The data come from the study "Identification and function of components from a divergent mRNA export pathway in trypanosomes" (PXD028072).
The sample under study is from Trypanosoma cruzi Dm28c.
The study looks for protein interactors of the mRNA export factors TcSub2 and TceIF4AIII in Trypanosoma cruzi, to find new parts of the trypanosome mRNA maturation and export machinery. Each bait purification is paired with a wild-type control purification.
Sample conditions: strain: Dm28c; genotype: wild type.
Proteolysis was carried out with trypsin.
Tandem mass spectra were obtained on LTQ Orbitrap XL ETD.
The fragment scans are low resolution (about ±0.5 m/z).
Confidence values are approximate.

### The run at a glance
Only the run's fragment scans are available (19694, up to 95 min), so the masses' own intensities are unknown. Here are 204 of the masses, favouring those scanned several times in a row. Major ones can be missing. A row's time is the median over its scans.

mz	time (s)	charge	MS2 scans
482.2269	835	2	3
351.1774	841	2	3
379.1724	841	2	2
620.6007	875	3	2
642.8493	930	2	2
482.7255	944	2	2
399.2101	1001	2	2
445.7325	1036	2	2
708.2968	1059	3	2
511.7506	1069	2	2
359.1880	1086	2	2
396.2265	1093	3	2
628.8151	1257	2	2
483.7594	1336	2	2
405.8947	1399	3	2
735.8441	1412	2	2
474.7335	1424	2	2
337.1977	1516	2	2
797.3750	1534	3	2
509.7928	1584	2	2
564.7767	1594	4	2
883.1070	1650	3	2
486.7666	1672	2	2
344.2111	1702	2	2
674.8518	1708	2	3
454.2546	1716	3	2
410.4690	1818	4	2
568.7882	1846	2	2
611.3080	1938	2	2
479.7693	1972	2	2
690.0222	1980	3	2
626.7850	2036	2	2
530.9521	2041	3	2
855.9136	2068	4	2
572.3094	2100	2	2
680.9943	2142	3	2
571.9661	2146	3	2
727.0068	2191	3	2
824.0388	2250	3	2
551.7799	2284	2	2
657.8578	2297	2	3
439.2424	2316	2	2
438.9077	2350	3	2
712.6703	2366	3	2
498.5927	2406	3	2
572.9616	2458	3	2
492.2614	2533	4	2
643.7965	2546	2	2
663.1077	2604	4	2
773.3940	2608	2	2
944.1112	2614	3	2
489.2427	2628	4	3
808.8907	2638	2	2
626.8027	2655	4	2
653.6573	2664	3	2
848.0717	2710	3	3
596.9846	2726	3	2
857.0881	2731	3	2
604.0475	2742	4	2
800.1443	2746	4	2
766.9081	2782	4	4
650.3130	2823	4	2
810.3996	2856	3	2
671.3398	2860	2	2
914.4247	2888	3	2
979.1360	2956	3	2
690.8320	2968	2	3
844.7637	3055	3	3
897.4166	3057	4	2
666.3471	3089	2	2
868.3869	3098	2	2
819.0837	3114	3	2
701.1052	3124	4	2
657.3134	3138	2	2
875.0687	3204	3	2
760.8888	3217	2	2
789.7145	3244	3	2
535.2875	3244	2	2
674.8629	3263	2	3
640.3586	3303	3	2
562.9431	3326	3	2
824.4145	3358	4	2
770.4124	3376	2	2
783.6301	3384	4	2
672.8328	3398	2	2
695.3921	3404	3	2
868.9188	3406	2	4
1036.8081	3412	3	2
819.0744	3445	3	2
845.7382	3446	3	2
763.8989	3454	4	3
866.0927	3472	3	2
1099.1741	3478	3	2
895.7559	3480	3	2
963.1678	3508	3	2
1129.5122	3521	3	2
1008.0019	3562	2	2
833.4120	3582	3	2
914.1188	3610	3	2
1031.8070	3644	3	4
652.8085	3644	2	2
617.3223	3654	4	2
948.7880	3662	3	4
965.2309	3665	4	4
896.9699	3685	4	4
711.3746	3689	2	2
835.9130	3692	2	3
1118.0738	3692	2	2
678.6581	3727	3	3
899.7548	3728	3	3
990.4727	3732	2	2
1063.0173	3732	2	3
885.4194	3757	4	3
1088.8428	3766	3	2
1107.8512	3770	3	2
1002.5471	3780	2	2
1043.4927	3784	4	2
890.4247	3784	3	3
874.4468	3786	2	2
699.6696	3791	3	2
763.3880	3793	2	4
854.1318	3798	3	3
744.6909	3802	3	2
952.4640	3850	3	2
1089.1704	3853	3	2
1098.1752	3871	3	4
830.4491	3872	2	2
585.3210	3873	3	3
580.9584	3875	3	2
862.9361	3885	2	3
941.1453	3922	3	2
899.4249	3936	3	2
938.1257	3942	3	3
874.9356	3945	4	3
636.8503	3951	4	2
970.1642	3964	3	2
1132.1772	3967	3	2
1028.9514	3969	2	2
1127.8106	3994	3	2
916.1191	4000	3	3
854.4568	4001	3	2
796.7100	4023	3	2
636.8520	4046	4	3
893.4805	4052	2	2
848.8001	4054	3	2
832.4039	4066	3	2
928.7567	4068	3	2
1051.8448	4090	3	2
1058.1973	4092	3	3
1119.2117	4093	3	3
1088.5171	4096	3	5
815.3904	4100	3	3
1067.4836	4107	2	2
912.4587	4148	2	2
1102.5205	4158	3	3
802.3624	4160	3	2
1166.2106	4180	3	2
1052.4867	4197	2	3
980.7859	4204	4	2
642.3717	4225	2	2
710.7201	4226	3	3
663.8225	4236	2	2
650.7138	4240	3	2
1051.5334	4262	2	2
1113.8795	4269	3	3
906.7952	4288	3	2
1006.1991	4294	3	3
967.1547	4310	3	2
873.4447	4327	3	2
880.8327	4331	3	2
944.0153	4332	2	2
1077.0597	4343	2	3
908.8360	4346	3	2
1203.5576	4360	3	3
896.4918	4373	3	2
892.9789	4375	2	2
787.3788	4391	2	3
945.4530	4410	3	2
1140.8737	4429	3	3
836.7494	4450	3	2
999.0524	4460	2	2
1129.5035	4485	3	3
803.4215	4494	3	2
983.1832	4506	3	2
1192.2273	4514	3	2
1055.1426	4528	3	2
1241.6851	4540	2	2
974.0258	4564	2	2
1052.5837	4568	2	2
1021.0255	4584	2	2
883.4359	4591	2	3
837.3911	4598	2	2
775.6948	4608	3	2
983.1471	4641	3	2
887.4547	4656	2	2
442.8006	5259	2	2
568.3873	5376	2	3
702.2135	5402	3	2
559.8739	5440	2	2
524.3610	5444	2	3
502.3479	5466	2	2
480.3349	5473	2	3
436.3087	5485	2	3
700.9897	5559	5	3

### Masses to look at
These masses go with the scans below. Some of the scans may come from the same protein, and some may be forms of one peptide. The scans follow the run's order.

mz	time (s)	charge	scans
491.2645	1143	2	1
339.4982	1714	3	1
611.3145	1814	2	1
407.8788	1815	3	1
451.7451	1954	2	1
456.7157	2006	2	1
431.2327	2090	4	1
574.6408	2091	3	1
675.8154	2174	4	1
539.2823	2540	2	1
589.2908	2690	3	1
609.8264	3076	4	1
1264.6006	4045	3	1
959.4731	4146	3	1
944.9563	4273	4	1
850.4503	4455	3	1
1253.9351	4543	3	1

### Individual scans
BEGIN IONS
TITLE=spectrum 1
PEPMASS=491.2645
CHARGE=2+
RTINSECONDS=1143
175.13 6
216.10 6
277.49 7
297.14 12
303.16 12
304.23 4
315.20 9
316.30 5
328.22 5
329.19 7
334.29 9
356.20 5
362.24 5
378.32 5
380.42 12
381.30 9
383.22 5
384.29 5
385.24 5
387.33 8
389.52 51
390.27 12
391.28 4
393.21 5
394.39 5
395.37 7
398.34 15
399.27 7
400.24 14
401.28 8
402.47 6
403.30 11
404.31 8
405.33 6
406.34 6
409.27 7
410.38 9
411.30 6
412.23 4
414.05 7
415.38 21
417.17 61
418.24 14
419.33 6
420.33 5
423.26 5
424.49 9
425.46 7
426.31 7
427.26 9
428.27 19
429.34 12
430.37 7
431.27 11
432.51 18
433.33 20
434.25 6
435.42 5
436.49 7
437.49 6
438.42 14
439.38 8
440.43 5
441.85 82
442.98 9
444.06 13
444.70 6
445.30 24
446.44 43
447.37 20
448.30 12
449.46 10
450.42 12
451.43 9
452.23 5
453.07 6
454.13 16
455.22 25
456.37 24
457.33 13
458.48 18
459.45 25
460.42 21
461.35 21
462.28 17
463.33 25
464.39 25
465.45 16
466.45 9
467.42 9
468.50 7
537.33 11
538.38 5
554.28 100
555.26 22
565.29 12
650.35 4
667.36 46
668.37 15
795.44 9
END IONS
Fragment matches: 175.13 (y1 +R); 303.16 (y3 +GA); 417.17 (y4 +N); 554.28 (y5 +H); 667.36 (y6 +L); 795.44 (y7 +Q); 398.34 (y7 2+); 441.85 (y8 2+ +S); 315.20 (b3 +VSQ); 428.27 (b4 +L); 565.29 (b5 +H); 650.35 (y6-NH3); 297.14 (b3-H2O); 418.24 (y4 M+1); 555.26 (y5 M+1); 668.37 (y6 M+1)
Top hit: VSQLHNGAR
Confidence: very strong, 99%
Also possible: none
Protein: Mitochondrial processing peptidase alpha subunit (TCDM_06891, V5BB16)

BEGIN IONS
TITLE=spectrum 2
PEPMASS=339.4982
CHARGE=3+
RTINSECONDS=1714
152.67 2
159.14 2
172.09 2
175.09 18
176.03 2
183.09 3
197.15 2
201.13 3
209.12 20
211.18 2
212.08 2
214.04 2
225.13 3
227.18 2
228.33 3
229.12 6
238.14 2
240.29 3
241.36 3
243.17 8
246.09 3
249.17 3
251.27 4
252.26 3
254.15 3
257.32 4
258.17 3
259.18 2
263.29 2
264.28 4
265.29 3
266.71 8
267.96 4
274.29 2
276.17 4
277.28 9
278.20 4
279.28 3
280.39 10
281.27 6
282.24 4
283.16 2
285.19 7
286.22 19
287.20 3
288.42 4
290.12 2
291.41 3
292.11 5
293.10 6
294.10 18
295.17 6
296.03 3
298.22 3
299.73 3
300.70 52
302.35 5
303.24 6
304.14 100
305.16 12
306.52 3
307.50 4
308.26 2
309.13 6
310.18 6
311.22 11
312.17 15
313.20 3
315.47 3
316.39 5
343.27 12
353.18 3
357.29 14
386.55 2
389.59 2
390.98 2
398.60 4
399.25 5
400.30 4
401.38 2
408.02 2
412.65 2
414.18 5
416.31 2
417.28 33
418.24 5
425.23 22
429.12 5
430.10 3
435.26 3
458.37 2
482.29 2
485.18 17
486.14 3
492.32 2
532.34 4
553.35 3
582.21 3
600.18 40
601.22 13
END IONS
Fragment matches: 175.09 (y1 +R); 304.14 (y2 +E); 417.28 (y3 +I); 209.12 (y3 2+); 266.71 (y4 2+ +D); 414.18 (b3 +FHE); 485.18 (b4 +A); 600.18 (b5 +D); 300.70 (b5 2+); 357.29 (b6 2+ +I); 286.22 (y2-H2O); 418.24 (y3 M+1); 486.14 (b4 M+1); 601.22 (b5 M+1)
Top hit: FHEADIER
Confidence: very strong, 99%
Also possible: none
Protein: Mitochondrial processing peptidase alpha subunit (TCDM_06891, V5BB16)

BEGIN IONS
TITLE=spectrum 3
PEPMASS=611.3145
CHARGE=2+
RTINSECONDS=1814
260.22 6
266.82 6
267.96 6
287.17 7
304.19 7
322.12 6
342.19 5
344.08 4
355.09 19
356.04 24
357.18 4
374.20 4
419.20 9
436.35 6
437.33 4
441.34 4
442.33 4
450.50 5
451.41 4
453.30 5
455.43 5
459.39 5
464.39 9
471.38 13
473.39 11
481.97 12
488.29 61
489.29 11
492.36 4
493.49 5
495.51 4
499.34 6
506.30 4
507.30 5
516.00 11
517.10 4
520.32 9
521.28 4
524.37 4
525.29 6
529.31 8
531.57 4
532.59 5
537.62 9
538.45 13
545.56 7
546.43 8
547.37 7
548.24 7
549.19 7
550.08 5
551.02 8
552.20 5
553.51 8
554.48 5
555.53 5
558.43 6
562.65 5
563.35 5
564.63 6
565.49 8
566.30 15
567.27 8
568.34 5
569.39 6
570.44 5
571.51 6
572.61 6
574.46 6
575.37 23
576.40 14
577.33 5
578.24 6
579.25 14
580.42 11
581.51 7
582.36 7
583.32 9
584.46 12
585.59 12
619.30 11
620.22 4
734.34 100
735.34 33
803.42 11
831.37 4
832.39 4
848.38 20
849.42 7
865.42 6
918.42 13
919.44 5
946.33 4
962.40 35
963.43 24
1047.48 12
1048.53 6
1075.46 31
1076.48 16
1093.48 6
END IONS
Fragment matches: 260.22 (y2 +LK); 374.20 (y3 +N); 488.29 (y4 +N); 803.42 (y7 +TVD); 918.42 (y8 +D); 304.19 (b2 +FR); 419.20 (b3 +D); 520.32 (b4 +T); 619.30 (b5 +V); 734.34 (b6 +D); 848.38 (b7 +N); 962.40 (b8 +N); 1075.46 (b9 +L); 287.17 (b2-NH3); 831.37 (b7-NH3); 1047.48 (a9); 489.29 (y4 M+1); 521.28 (b4 M+1); 620.22 (b5 M+1); 735.34 (b6 M+1); 849.42 (b7 M+1); 919.44 (y8 M+1); 963.43 (b8 M+1); 1076.48 (b9 M+1)
Top hit: FRDTVDNNLK
Confidence: very strong, 99%
Also possible: none
Protein: Mitochondrial processing peptidase alpha subunit (TCDM_06891, V5BB16)

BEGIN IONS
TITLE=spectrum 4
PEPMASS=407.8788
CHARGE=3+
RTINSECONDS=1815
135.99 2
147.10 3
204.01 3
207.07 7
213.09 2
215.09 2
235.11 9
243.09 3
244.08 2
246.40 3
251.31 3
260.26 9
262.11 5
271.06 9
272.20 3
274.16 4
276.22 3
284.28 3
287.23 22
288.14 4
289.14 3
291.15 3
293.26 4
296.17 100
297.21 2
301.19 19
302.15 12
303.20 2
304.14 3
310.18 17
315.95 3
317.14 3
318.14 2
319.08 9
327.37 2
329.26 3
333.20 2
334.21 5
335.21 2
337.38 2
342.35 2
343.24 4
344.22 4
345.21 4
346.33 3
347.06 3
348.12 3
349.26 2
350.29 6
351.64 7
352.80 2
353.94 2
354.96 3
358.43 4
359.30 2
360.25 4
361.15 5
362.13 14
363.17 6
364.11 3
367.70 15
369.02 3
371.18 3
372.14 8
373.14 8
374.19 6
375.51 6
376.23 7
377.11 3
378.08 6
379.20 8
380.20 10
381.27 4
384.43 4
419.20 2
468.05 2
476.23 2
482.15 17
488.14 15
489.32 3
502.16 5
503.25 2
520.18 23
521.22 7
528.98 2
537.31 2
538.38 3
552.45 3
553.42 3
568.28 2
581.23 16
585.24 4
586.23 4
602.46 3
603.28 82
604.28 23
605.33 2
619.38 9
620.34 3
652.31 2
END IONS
The same neutral mass as scan 3, in a different charge state and at about the same time. The peaks in common include scan 3's b2, b3, b4, b5, y2 and y4.
Fragment matches: 147.10 (y1 +K); 260.26 (y2 +L); 488.14 (y4 +NN); 603.28 (y5 +D); 304.14 (b2 +FR); 419.20 (b3 +D); 520.18 (b4 +T); 619.38 (b5 +V); 310.18 (b5 2+); 367.70 (b6 2+ +D); 482.15 (b8 2+ +NN); 301.19 (b5-H2O 2+); 489.32 (y4 M+1); 521.22 (b4 M+1); 604.28 (y5 M+1); 620.34 (b5 M+1)
Top hit: FRDTVDNNLK
Confidence: very strong, 99%
Also possible: none
Protein: Mitochondrial processing peptidase alpha subunit (TCDM_06891, V5BB16)

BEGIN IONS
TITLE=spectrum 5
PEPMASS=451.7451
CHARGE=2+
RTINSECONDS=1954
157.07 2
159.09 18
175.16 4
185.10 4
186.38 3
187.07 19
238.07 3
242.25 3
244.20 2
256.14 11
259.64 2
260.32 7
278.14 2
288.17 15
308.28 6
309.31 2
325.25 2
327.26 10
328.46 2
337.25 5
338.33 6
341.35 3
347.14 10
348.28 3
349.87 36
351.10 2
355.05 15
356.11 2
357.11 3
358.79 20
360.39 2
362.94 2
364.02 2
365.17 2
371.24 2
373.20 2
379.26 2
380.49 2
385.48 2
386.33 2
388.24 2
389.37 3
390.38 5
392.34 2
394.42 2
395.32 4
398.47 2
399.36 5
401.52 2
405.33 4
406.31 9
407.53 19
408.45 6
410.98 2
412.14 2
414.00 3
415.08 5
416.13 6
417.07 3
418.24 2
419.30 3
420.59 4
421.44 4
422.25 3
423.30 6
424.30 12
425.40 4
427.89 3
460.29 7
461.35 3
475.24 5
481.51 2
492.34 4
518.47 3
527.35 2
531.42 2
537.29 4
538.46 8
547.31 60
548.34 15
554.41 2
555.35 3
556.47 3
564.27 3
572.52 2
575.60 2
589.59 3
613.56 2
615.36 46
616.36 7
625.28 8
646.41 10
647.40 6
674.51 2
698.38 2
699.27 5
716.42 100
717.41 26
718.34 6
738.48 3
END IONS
Fragment matches: 615.36 (y5); 716.42 (y6 +T); 358.79 (y6 2+); 187.07 (b2 +SV); 288.17 (b3 +T); 242.25 (y2-H2O); 371.24 (y3-H2O); 698.38 (y6-H2O); 349.87 (y6-H2O 2+); 625.28 (b6-H2O); 159.09 (a2); 616.36 (y5 M+1); 717.41 (y6 M+1)
Top hit: SVTPEELK
Confidence: very strong, 99%
Also possible: none
Protein: Mitochondrial processing peptidase alpha subunit (TCDM_06891, V5BB16)

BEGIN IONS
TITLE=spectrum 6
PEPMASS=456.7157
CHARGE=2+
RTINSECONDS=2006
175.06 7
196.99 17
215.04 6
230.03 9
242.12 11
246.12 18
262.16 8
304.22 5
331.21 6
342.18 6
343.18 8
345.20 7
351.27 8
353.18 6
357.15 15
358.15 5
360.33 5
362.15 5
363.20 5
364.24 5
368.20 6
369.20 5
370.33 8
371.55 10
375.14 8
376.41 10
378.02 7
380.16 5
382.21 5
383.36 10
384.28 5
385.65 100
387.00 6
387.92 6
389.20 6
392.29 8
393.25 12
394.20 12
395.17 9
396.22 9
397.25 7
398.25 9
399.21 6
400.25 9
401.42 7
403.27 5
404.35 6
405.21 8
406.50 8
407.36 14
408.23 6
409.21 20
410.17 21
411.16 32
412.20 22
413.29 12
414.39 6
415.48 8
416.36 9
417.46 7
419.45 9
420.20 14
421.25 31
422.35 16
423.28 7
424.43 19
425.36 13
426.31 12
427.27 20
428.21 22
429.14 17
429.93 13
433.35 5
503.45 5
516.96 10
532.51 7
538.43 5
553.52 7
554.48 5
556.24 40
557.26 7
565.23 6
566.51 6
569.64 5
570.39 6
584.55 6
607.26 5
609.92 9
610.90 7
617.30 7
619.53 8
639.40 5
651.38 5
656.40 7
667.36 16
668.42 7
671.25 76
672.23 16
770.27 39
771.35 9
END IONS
Fragment matches: 175.06 (y1 +R); 262.16 (y2 +S); 409.21 (y3 +M[Oxidation]); 556.24 (y4 +F); 671.25 (y5 +D); 770.27 (y6 +V); 385.65 (y6 2+); 421.25 (y7 2+ +A); 242.12 (b3 +AAV); 357.15 (b4 +D); 358.15 (b4 M+1); 557.26 (y4 M+1); 672.23 (y5 M+1); 771.35 (y6 M+1)
Top hit: AAVDFM[Oxidation]SR
Confidence: very strong, 99%
Also possible: none
Protein: Mitochondrial processing peptidase alpha subunit (TCDM_06891, V5BB16)

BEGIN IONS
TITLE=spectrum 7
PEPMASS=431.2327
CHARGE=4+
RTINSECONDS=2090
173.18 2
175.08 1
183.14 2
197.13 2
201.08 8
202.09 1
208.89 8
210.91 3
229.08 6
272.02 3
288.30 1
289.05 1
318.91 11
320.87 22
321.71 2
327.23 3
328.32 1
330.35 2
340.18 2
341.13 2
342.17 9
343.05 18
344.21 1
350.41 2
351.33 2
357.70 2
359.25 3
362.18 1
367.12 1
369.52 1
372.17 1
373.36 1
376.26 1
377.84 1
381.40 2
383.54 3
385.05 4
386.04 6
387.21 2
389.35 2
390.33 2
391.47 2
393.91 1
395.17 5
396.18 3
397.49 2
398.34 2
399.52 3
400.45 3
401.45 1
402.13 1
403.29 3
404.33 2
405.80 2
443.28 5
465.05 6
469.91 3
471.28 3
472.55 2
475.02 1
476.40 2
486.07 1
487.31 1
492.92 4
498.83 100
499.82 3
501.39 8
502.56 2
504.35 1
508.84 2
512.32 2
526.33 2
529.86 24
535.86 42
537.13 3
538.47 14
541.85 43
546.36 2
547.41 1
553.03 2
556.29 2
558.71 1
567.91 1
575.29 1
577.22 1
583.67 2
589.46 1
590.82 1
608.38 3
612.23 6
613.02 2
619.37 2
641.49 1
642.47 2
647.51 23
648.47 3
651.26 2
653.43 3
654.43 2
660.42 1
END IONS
Fragment matches: 443.28 (y4); 556.29 (y5 +L); 653.43 (y6 +P); 538.47 (y9 2+ +HRE); 498.83 (y13 3+); 541.85 (y14 3+ +E); 229.08 (b2 +VE); 201.08 (a2); 647.51 (y11 2+ or b6); 654.43 (y6 M+1)
Top hit: VETVAFHREPLGNPR
Confidence: very strong, 99%
Also possible: none
Protein: Mitochondrial processing peptidase alpha subunit (TCDM_06891, V5BB16)

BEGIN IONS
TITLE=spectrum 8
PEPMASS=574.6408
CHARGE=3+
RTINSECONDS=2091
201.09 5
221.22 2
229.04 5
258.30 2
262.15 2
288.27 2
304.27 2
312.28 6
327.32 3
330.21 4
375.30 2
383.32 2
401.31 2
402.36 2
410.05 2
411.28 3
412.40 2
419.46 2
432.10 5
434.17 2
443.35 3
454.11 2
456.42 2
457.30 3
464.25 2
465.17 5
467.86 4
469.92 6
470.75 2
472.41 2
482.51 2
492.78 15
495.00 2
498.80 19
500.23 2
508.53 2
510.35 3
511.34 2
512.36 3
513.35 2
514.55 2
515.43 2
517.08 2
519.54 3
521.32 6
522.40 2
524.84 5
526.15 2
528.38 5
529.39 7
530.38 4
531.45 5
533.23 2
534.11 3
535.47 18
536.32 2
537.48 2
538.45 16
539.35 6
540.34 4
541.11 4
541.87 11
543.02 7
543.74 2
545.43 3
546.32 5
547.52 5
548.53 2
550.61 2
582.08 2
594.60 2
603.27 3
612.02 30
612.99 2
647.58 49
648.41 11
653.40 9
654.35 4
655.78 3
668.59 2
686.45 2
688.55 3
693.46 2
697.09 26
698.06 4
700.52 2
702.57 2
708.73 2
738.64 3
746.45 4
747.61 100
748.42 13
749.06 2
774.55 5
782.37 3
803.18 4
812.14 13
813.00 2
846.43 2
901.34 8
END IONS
The same neutral mass as scan 7, in a different charge state and at about the same time. The peaks in common include that scan's b2, y4, y6, y9 2+, y13 3+ and y14 3+.
Fragment matches: 443.35 (y4); 653.40 (y6 +PL); 782.37 (y7 +E); 538.45 (y9 2+ +HR); 612.02 (y10 2+ +F); 647.58 (y11 2+ +A); 697.09 (y12 2+ +V); 747.61 (y13 2+ +T); 498.80 (y13 3+); 812.14 (y14 2+ +E); 541.87 (y14 3+); 229.04 (b2 +VE); 330.21 (b3 +T); 535.47 (b9 2+); 492.78 (y13-H2O 3+); 201.09 (a2); 654.35 (y6 M+1)
Top hit: VETVAFHREPLGNPR
Confidence: very strong, 99%
Also possible: none
Protein: Mitochondrial processing peptidase alpha subunit (TCDM_06891, V5BB16)

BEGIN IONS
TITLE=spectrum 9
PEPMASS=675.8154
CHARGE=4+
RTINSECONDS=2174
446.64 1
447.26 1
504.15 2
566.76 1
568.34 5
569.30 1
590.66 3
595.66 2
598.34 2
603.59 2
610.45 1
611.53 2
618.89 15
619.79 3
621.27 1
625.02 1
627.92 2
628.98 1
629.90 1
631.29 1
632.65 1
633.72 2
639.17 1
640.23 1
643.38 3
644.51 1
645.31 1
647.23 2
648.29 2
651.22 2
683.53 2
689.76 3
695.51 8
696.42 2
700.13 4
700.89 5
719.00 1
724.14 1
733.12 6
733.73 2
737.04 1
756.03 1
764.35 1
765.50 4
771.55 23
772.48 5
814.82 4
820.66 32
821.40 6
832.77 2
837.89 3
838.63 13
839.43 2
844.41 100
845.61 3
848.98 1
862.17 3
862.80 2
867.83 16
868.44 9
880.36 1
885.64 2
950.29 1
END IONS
Fragment matches: 568.34 (y10 2+); 618.89 (y11 2+ +T); 771.55 (y20 3+); 820.66 (y21 3+ +F); 844.41 (y22 3+ +A); 867.83 (y23 3+ +A); 504.15 (b5)
Top hit: VAAFDINAEKNQYTGGEAHEHENR
Confidence: very strong, 98%
Also possible: none
Protein: Mitochondrial processing peptidase alpha subunit (TCDM_06891, V5BB16)

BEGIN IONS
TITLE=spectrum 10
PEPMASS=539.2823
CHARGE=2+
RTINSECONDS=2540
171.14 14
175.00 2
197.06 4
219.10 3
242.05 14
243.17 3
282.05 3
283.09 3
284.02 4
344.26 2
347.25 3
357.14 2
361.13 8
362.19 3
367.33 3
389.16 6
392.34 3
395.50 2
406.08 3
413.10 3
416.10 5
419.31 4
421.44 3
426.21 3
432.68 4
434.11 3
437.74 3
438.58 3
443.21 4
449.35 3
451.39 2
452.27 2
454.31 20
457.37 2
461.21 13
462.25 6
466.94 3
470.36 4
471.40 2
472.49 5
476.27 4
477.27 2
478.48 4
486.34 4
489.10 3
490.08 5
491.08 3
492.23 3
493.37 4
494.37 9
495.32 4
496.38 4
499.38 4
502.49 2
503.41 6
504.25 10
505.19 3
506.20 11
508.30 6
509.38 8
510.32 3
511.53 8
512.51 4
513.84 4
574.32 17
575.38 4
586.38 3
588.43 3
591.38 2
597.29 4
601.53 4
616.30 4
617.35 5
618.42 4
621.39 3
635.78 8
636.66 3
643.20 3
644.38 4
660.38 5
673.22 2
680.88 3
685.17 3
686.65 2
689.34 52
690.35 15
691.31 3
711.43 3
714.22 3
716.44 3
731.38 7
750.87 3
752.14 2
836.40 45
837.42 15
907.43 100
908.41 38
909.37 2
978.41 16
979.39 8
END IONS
Fragment matches: 347.25 (y3 +AEK); 461.21 (y4 +N); 574.32 (y5 +I); 689.34 (y6 +D); 836.40 (y7 +F); 907.43 (y8 +A); 454.31 (y8 2+); 978.41 (y9 +A); 171.14 (b2 +VA); 242.05 (b3 +A); 389.16 (b4 +F); 504.25 (b5 +D); 617.35 (b6 +I); 731.38 (b7 +N); 443.21 (y4-H2O); 361.13 (a4); 505.19 (b5 M+1); 575.38 (y5 M+1); 690.35 (y6 M+1); 837.42 (y7 M+1); 908.41 (y8 M+1); 979.39 (y9 M+1)
Top hit: VAAFDINAEK
Confidence: very strong, 99%
Also possible: none
Protein: Mitochondrial processing peptidase alpha subunit (TCDM_06891, V5BB16)

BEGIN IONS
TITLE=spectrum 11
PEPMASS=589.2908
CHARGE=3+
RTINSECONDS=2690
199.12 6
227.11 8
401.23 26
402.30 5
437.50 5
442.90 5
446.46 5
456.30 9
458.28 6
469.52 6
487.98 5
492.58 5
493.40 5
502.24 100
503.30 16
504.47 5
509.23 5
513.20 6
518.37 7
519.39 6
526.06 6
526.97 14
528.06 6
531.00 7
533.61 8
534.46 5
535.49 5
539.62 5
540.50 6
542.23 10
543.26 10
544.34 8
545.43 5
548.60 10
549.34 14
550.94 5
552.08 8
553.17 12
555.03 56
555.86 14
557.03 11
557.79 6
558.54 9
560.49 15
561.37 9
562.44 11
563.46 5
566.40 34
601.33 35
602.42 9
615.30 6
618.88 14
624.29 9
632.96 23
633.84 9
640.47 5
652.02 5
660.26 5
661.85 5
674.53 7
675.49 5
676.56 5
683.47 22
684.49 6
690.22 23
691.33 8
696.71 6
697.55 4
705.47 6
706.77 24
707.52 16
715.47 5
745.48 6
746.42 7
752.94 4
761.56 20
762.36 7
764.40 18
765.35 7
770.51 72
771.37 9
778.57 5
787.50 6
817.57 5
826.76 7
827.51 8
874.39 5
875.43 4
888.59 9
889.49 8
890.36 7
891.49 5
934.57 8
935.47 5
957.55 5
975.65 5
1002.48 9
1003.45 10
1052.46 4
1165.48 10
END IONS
Fragment matches: 401.23 (y3 +PER); 502.24 (y4 +T); 601.33 (y5 +V); 764.40 (y6 +Y); 640.47 (y10 2+); 770.51 (y12 2+ +ME); 227.11 (b2 +IL); 624.29 (b5 +MEH); 874.39 (b7 +YS); 1002.48 (b8 +Q); 1165.48 (b9 +Y); 632.96 (b10 2+ +V); 683.47 (b11 2+ +T); 746.42 (y6-H2O); 761.56 (y12-H2O 2+); 402.30 (y3 M+1); 503.30 (y4 M+1); 602.42 (y5 M+1); 765.35 (y6 M+1)
Top hit: ILMEHYSQYVTPER
Confidence: very strong, 99%
Also possible: none
Protein: Mitochondrial processing peptidase alpha subunit (TCDM_06891, V5BB16)

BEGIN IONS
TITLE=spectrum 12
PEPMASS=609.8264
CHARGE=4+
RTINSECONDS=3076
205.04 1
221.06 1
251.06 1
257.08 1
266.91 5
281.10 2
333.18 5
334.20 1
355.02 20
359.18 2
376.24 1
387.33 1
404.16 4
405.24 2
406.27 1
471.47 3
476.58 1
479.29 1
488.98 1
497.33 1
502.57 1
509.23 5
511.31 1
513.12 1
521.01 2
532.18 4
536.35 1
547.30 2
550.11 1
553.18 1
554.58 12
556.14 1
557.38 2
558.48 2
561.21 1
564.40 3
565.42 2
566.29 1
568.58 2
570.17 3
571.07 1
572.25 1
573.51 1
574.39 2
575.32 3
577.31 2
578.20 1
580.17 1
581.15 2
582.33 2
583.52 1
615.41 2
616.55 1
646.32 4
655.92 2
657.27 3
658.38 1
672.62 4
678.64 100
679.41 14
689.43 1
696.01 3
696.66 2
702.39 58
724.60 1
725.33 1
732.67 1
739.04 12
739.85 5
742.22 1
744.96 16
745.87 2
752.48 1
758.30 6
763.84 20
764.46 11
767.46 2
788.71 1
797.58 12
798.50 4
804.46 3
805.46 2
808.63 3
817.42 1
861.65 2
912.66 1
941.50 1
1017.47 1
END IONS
Fragment matches: 657.27 (y7); 804.46 (y8 +F); 655.92 (y13 2+); 797.58 (y15 2+ +PW); 532.18 (y15 3+); 678.64 (y19 3+); 702.39 (y20 3+ +A); 744.96 (y21 3+ +Q); 763.84 (y22 3+ +G); 333.18 (b3 +FGQ); 404.16 (b4 +A); 658.38 (y7 M+1); 805.46 (y8 M+1)
Top hit: FGQAPLTKPWGNVVHFSPPAASK
Confidence: very strong, 99%
Also possible: none
Protein: Mitochondrial processing peptidase alpha subunit (TCDM_06891, V5BB16)

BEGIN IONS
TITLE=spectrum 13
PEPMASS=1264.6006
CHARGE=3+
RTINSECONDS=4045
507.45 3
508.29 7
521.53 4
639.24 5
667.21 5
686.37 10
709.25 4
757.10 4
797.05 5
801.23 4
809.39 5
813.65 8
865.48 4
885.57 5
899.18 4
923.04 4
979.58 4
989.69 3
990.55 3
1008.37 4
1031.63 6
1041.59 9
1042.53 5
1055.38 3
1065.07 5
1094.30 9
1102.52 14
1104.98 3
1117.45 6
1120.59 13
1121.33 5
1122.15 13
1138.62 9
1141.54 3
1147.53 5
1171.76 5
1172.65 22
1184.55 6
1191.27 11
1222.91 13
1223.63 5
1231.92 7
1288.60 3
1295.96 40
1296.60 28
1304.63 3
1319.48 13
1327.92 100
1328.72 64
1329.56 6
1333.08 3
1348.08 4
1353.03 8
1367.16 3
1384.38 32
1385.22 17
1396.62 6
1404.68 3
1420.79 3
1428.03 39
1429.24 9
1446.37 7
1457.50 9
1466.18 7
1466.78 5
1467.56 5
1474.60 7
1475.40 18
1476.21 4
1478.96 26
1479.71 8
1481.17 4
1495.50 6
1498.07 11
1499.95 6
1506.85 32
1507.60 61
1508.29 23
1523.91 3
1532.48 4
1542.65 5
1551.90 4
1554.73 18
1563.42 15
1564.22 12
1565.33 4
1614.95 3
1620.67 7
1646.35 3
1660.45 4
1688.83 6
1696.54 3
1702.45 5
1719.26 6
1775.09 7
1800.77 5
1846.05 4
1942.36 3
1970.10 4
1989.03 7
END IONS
Fragment matches: 686.37 (y6); 1041.59 (y9 +PEE); 1479.71 (y12 +YM[Oxidation]K); 1222.91 (y21 2+); 1327.92 (y23 2+ +PL); 1384.38 (y24 2+ +L); 1428.03 (y25 2+ +S); 1506.85 (y27 2+ +GT); 1563.42 (y28 2+ +L); 1702.45 (y30 2+ +DY); 667.21 (b5); 1138.62 (b10); 1120.59 (b10-H2O); 1498.07 (y27-H2O 2+ or y27-NH3 2+); 1554.73 (y28-NH3 2+ or y28-H2O 2+)
Top hit: DLC[Carbamidomethyl]DYLGTSLPLTSM[Oxidation]AQNSTQYM[Oxidation]KPEEVIDAIR
Confidence: strong, 90%
Also possible: none
Protein: Mitochondrial processing peptidase alpha subunit (TCDM_06891, V5BB16)

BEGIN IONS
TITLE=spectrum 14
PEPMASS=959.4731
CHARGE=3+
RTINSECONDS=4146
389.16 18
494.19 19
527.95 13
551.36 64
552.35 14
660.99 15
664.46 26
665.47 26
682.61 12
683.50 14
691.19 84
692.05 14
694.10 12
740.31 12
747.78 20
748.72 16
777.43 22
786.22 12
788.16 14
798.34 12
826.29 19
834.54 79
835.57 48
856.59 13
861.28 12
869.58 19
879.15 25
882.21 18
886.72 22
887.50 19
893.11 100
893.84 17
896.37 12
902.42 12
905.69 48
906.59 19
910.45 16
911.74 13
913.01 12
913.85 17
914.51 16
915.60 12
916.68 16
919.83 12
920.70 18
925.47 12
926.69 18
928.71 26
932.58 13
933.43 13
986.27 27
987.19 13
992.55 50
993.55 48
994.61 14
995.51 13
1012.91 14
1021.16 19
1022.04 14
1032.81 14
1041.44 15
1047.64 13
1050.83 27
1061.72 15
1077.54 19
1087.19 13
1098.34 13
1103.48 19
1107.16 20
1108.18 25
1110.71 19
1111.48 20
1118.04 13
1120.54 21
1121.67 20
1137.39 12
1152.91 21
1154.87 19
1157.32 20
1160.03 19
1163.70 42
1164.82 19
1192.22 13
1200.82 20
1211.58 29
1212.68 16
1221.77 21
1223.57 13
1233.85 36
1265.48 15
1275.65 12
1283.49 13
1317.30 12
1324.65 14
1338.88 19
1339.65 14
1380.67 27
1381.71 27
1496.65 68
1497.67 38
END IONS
Fragment matches: 494.19 (y4); 551.36 (y5 +G); 664.46 (y6 +I); 777.43 (y7 +L); 834.54 (y8 +G); 905.69 (y9 +A); 992.55 (y10 +S); 1120.54 (y11 +Q); 1283.49 (y12 +Y); 1380.67 (y13 +P); 691.19 (y13 2+); 902.42 (y16 2+ +FYL); 1157.32 (y21 2+); 1200.82 (y22 2+ +S); 1496.65 (b15); 879.15 (b17 2+ +PY); 1107.16 (b22 2+); 1163.70 (b23 2+ +I); 552.35 (y5 M+1); 835.57 (y8 M+1); 906.59 (y9 M+1); 1381.71 (y13 M+1); 1497.67 (b15 M+1)
Top hit: GAFGGSSN[Deamidated]GIHSFYLPYQSAGLIGFTAR
Confidence: strong, 85%
Also possible: none
Protein: Mitochondrial processing peptidase alpha subunit (TCDM_06891, V5BB16)

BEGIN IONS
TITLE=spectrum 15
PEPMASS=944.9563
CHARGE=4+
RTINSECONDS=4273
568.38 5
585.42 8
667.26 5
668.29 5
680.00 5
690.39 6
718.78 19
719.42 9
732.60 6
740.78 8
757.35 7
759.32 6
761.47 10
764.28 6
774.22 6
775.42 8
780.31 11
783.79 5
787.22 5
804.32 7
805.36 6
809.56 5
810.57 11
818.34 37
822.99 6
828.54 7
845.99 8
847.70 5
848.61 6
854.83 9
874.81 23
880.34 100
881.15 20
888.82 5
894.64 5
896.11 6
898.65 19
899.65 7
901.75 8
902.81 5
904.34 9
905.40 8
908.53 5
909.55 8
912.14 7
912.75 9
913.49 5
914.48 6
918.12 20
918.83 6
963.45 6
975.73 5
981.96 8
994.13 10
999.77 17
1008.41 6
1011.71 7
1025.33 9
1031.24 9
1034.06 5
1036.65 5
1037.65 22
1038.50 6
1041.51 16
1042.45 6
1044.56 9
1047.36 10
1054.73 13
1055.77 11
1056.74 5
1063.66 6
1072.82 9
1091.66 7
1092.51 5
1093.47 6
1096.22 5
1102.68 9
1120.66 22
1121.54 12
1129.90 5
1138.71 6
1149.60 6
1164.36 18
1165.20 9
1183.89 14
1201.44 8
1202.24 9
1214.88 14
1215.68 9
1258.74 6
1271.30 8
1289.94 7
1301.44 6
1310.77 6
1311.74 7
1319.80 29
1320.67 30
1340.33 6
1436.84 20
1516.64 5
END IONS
Fragment matches: 1041.51 (y9); 585.42 (y10 2+ +K); 898.65 (y15 2+); 1120.66 (y19 2+); 1164.36 (y20 2+ +S); 1214.88 (y21 2+ +T); 1271.30 (y22 2+ +L); 1319.80 (y23 2+ +P); 880.34 (y23 3+); 918.12 (y24 3+ +L); 999.77 (y27 3+ +GTS); 667.26 (b5); 780.31 (b6 +L); 1025.33 (b9 +GTS); 981.96 (b18-H2O 2+); 1320.67 (a12); 1042.45 (y9 M+1)
Top hit: DLC[Carbamidomethyl]DYLGTSLPLTSMAQNSTQYM[Oxidation]KPEEVIDAIR as its M+1 isotope
Confidence: strong, 90%
Also possible: DLC[Carbamidomethyl]DYLGTSLPLTSM[Oxidation]AQNSTQYMKPEEVIDAIR as its M+1 isotope - very weak, 5%
The site of the modification is ambiguous.
Protein: Mitochondrial processing peptidase alpha subunit (TCDM_06891, V5BB16)

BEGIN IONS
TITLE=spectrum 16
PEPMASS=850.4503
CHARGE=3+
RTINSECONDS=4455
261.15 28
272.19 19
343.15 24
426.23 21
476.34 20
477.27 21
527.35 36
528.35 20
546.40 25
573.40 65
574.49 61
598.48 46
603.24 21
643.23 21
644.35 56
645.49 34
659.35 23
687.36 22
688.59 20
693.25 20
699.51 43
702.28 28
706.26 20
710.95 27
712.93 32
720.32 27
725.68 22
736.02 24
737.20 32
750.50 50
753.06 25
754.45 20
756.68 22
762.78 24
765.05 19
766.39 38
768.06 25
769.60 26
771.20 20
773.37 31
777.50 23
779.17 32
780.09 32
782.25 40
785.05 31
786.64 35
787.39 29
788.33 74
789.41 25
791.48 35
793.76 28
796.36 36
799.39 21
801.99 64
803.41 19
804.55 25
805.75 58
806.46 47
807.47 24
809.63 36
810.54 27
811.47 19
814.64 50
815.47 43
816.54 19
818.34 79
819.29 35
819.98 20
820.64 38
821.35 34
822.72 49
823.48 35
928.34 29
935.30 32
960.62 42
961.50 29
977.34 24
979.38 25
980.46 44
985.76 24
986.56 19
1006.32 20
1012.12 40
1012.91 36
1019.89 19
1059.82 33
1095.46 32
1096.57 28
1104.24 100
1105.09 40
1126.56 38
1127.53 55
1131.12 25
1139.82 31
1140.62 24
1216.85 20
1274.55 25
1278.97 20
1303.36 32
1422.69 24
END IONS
Fragment matches: 272.19 (y2 +PR); 343.15 (y3 +A); 527.35 (y5 +IA); 598.48 (y6 +A); 699.51 (y7 +T); 702.28 (y13 2+); 706.26 (b6); 796.36 (b14 2+); 1012.12 (b18 2+); 1104.24 (b20 2+ +IA); 1139.82 (b21 2+ +A)
Top hit: NDKNSFTLNLVQDTIFTAIAAPR
Confidence: strong, 95%
Also possible: none
Protein: Mitochondrial processing peptidase alpha subunit (TCDM_06891, V5BB16)

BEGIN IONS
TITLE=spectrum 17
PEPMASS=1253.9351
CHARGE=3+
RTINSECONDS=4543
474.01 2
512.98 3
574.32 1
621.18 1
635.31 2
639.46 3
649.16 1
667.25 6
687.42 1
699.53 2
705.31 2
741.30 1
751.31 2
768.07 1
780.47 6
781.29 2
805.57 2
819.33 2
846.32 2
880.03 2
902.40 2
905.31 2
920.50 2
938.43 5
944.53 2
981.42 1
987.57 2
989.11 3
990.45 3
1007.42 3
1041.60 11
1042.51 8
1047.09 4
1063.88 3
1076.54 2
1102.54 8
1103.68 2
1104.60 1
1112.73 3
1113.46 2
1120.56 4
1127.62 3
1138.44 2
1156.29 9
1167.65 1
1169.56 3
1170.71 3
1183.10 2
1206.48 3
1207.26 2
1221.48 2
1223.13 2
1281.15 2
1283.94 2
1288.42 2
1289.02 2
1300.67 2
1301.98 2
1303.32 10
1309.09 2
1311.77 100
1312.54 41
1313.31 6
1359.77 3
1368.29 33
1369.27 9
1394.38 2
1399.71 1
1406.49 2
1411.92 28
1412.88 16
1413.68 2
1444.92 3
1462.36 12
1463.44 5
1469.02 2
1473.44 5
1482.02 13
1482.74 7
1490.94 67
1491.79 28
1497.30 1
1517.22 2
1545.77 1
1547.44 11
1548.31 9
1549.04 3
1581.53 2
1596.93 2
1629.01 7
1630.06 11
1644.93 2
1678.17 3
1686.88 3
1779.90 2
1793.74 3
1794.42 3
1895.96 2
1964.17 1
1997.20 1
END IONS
Relative to scan 13, the neutral mass is about 32.00 Da lighter. The peaks in common include scan 13's b5, b10 and y9. Moved by the same mass, divided by the ion's charge: that scan's y21 2+ to 1206.48, y23 2+ to 1311.77, y24 2+ to 1368.29, y25 2+ to 1411.92, y27 2+ to 1490.94.
Fragment matches: 1041.60 (y9); 1169.56 (y10 +K); 1300.67 (y11 +M); 1047.09 (y18 2+); 1112.73 (y19 2+ +M); 1156.29 (y20 2+ +S); 1206.48 (y21 2+ +T); 1311.77 (y23 2+ +PL); 1368.29 (y24 2+ +L); 1411.92 (y25 2+ +S); 1462.36 (y26 2+ +T); 1490.94 (y27 2+ +G); 1547.44 (y28 2+ +L); 1629.01 (y29 2+ +Y); 667.25 (b5); 780.47 (b6 +L); 938.43 (b8 +GT); 1138.44 (b10 +SL); 1473.44 (b26 2+); 1482.02 (y27-H2O 2+); 819.33 (b7-H2O); 920.50 (b8-H2O); 1007.42 (b9-H2O); 1120.56 (b10-H2O); 781.29 (b6 M+1); 1042.51 (y9 M+1)
Top hit: DLC[Carbamidomethyl]DYLGTSLPLTSMAQNSTQYMKPEEVIDAIR
Confidence: very strong, 99%
Also possible: none
Protein: Mitochondrial processing peptidase alpha subunit (TCDM_06891, V5BB16)

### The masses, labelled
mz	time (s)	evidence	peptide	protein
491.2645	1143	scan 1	VSQLHNGAR	Mitochondrial processing peptidase alpha subunit (V5BB16)
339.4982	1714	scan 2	FHEADIER	Mitochondrial processing peptidase alpha subunit (V5BB16)
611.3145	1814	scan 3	FRDTVDNNLK	Mitochondrial processing peptidase alpha subunit (V5BB16)
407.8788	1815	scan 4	FRDTVDNNLK	Mitochondrial processing peptidase alpha subunit (V5BB16)
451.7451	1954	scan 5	SVTPEELK	Mitochondrial processing peptidase alpha subunit (V5BB16)
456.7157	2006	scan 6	AAVDFM[Oxidation]SR	Mitochondrial processing peptidase alpha subunit (V5BB16)
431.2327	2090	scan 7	VETVAFHREPLGNPR	Mitochondrial processing peptidase alpha subunit (V5BB16)
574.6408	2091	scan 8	VETVAFHREPLGNPR	Mitochondrial processing peptidase alpha subunit (V5BB16)
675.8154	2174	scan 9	VAAFDINAEKNQYTGGEAHEHENR	Mitochondrial processing peptidase alpha subunit (V5BB16)
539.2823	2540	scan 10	VAAFDINAEK	Mitochondrial processing peptidase alpha subunit (V5BB16)
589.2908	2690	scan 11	ILMEHYSQYVTPER	Mitochondrial processing peptidase alpha subunit (V5BB16)
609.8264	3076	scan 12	FGQAPLTKPWGNVVHFSPPAASK	Mitochondrial processing peptidase alpha subunit (V5BB16)
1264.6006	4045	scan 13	DLC[Carbamidomethyl]DYLGTSLPLTSM[Oxidation]AQNSTQYM[Oxidation]KPEEVIDAIR	Mitochondrial processing peptidase alpha subunit (V5BB16)
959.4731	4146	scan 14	GAFGGSSN[Deamidated]GIHSFYLPYQSAGLIGFTAR	Mitochondrial processing peptidase alpha subunit (V5BB16)
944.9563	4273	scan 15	DLC[Carbamidomethyl]DYLGTSLPLTSMAQNSTQYM[Oxidation]KPEEVIDAIR as its M+1 isotope (site uncertain)	Mitochondrial processing peptidase alpha subunit (V5BB16)
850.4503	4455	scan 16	NDKNSFTLNLVQDTIFTAIAAPR	Mitochondrial processing peptidase alpha subunit (V5BB16)
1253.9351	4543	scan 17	DLC[Carbamidomethyl]DYLGTSLPLTSMAQNSTQYMKPEEVIDAIR	Mitochondrial processing peptidase alpha subunit (V5BB16)

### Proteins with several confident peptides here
- Scans 1, 2, 3, 4, 5, 6, 7, 8, 9, 10, 11, 12, 13, 14, 15, 16 and 17: 13 peptides of Mitochondrial processing peptidase alpha subunit (TCDM_06891, V5BB16). These scans cover residues 69-91, 100-108, 200-240, 255-269, 283-296, 336-359, 412-439, 474-481 and 488-528 of its 558 residues.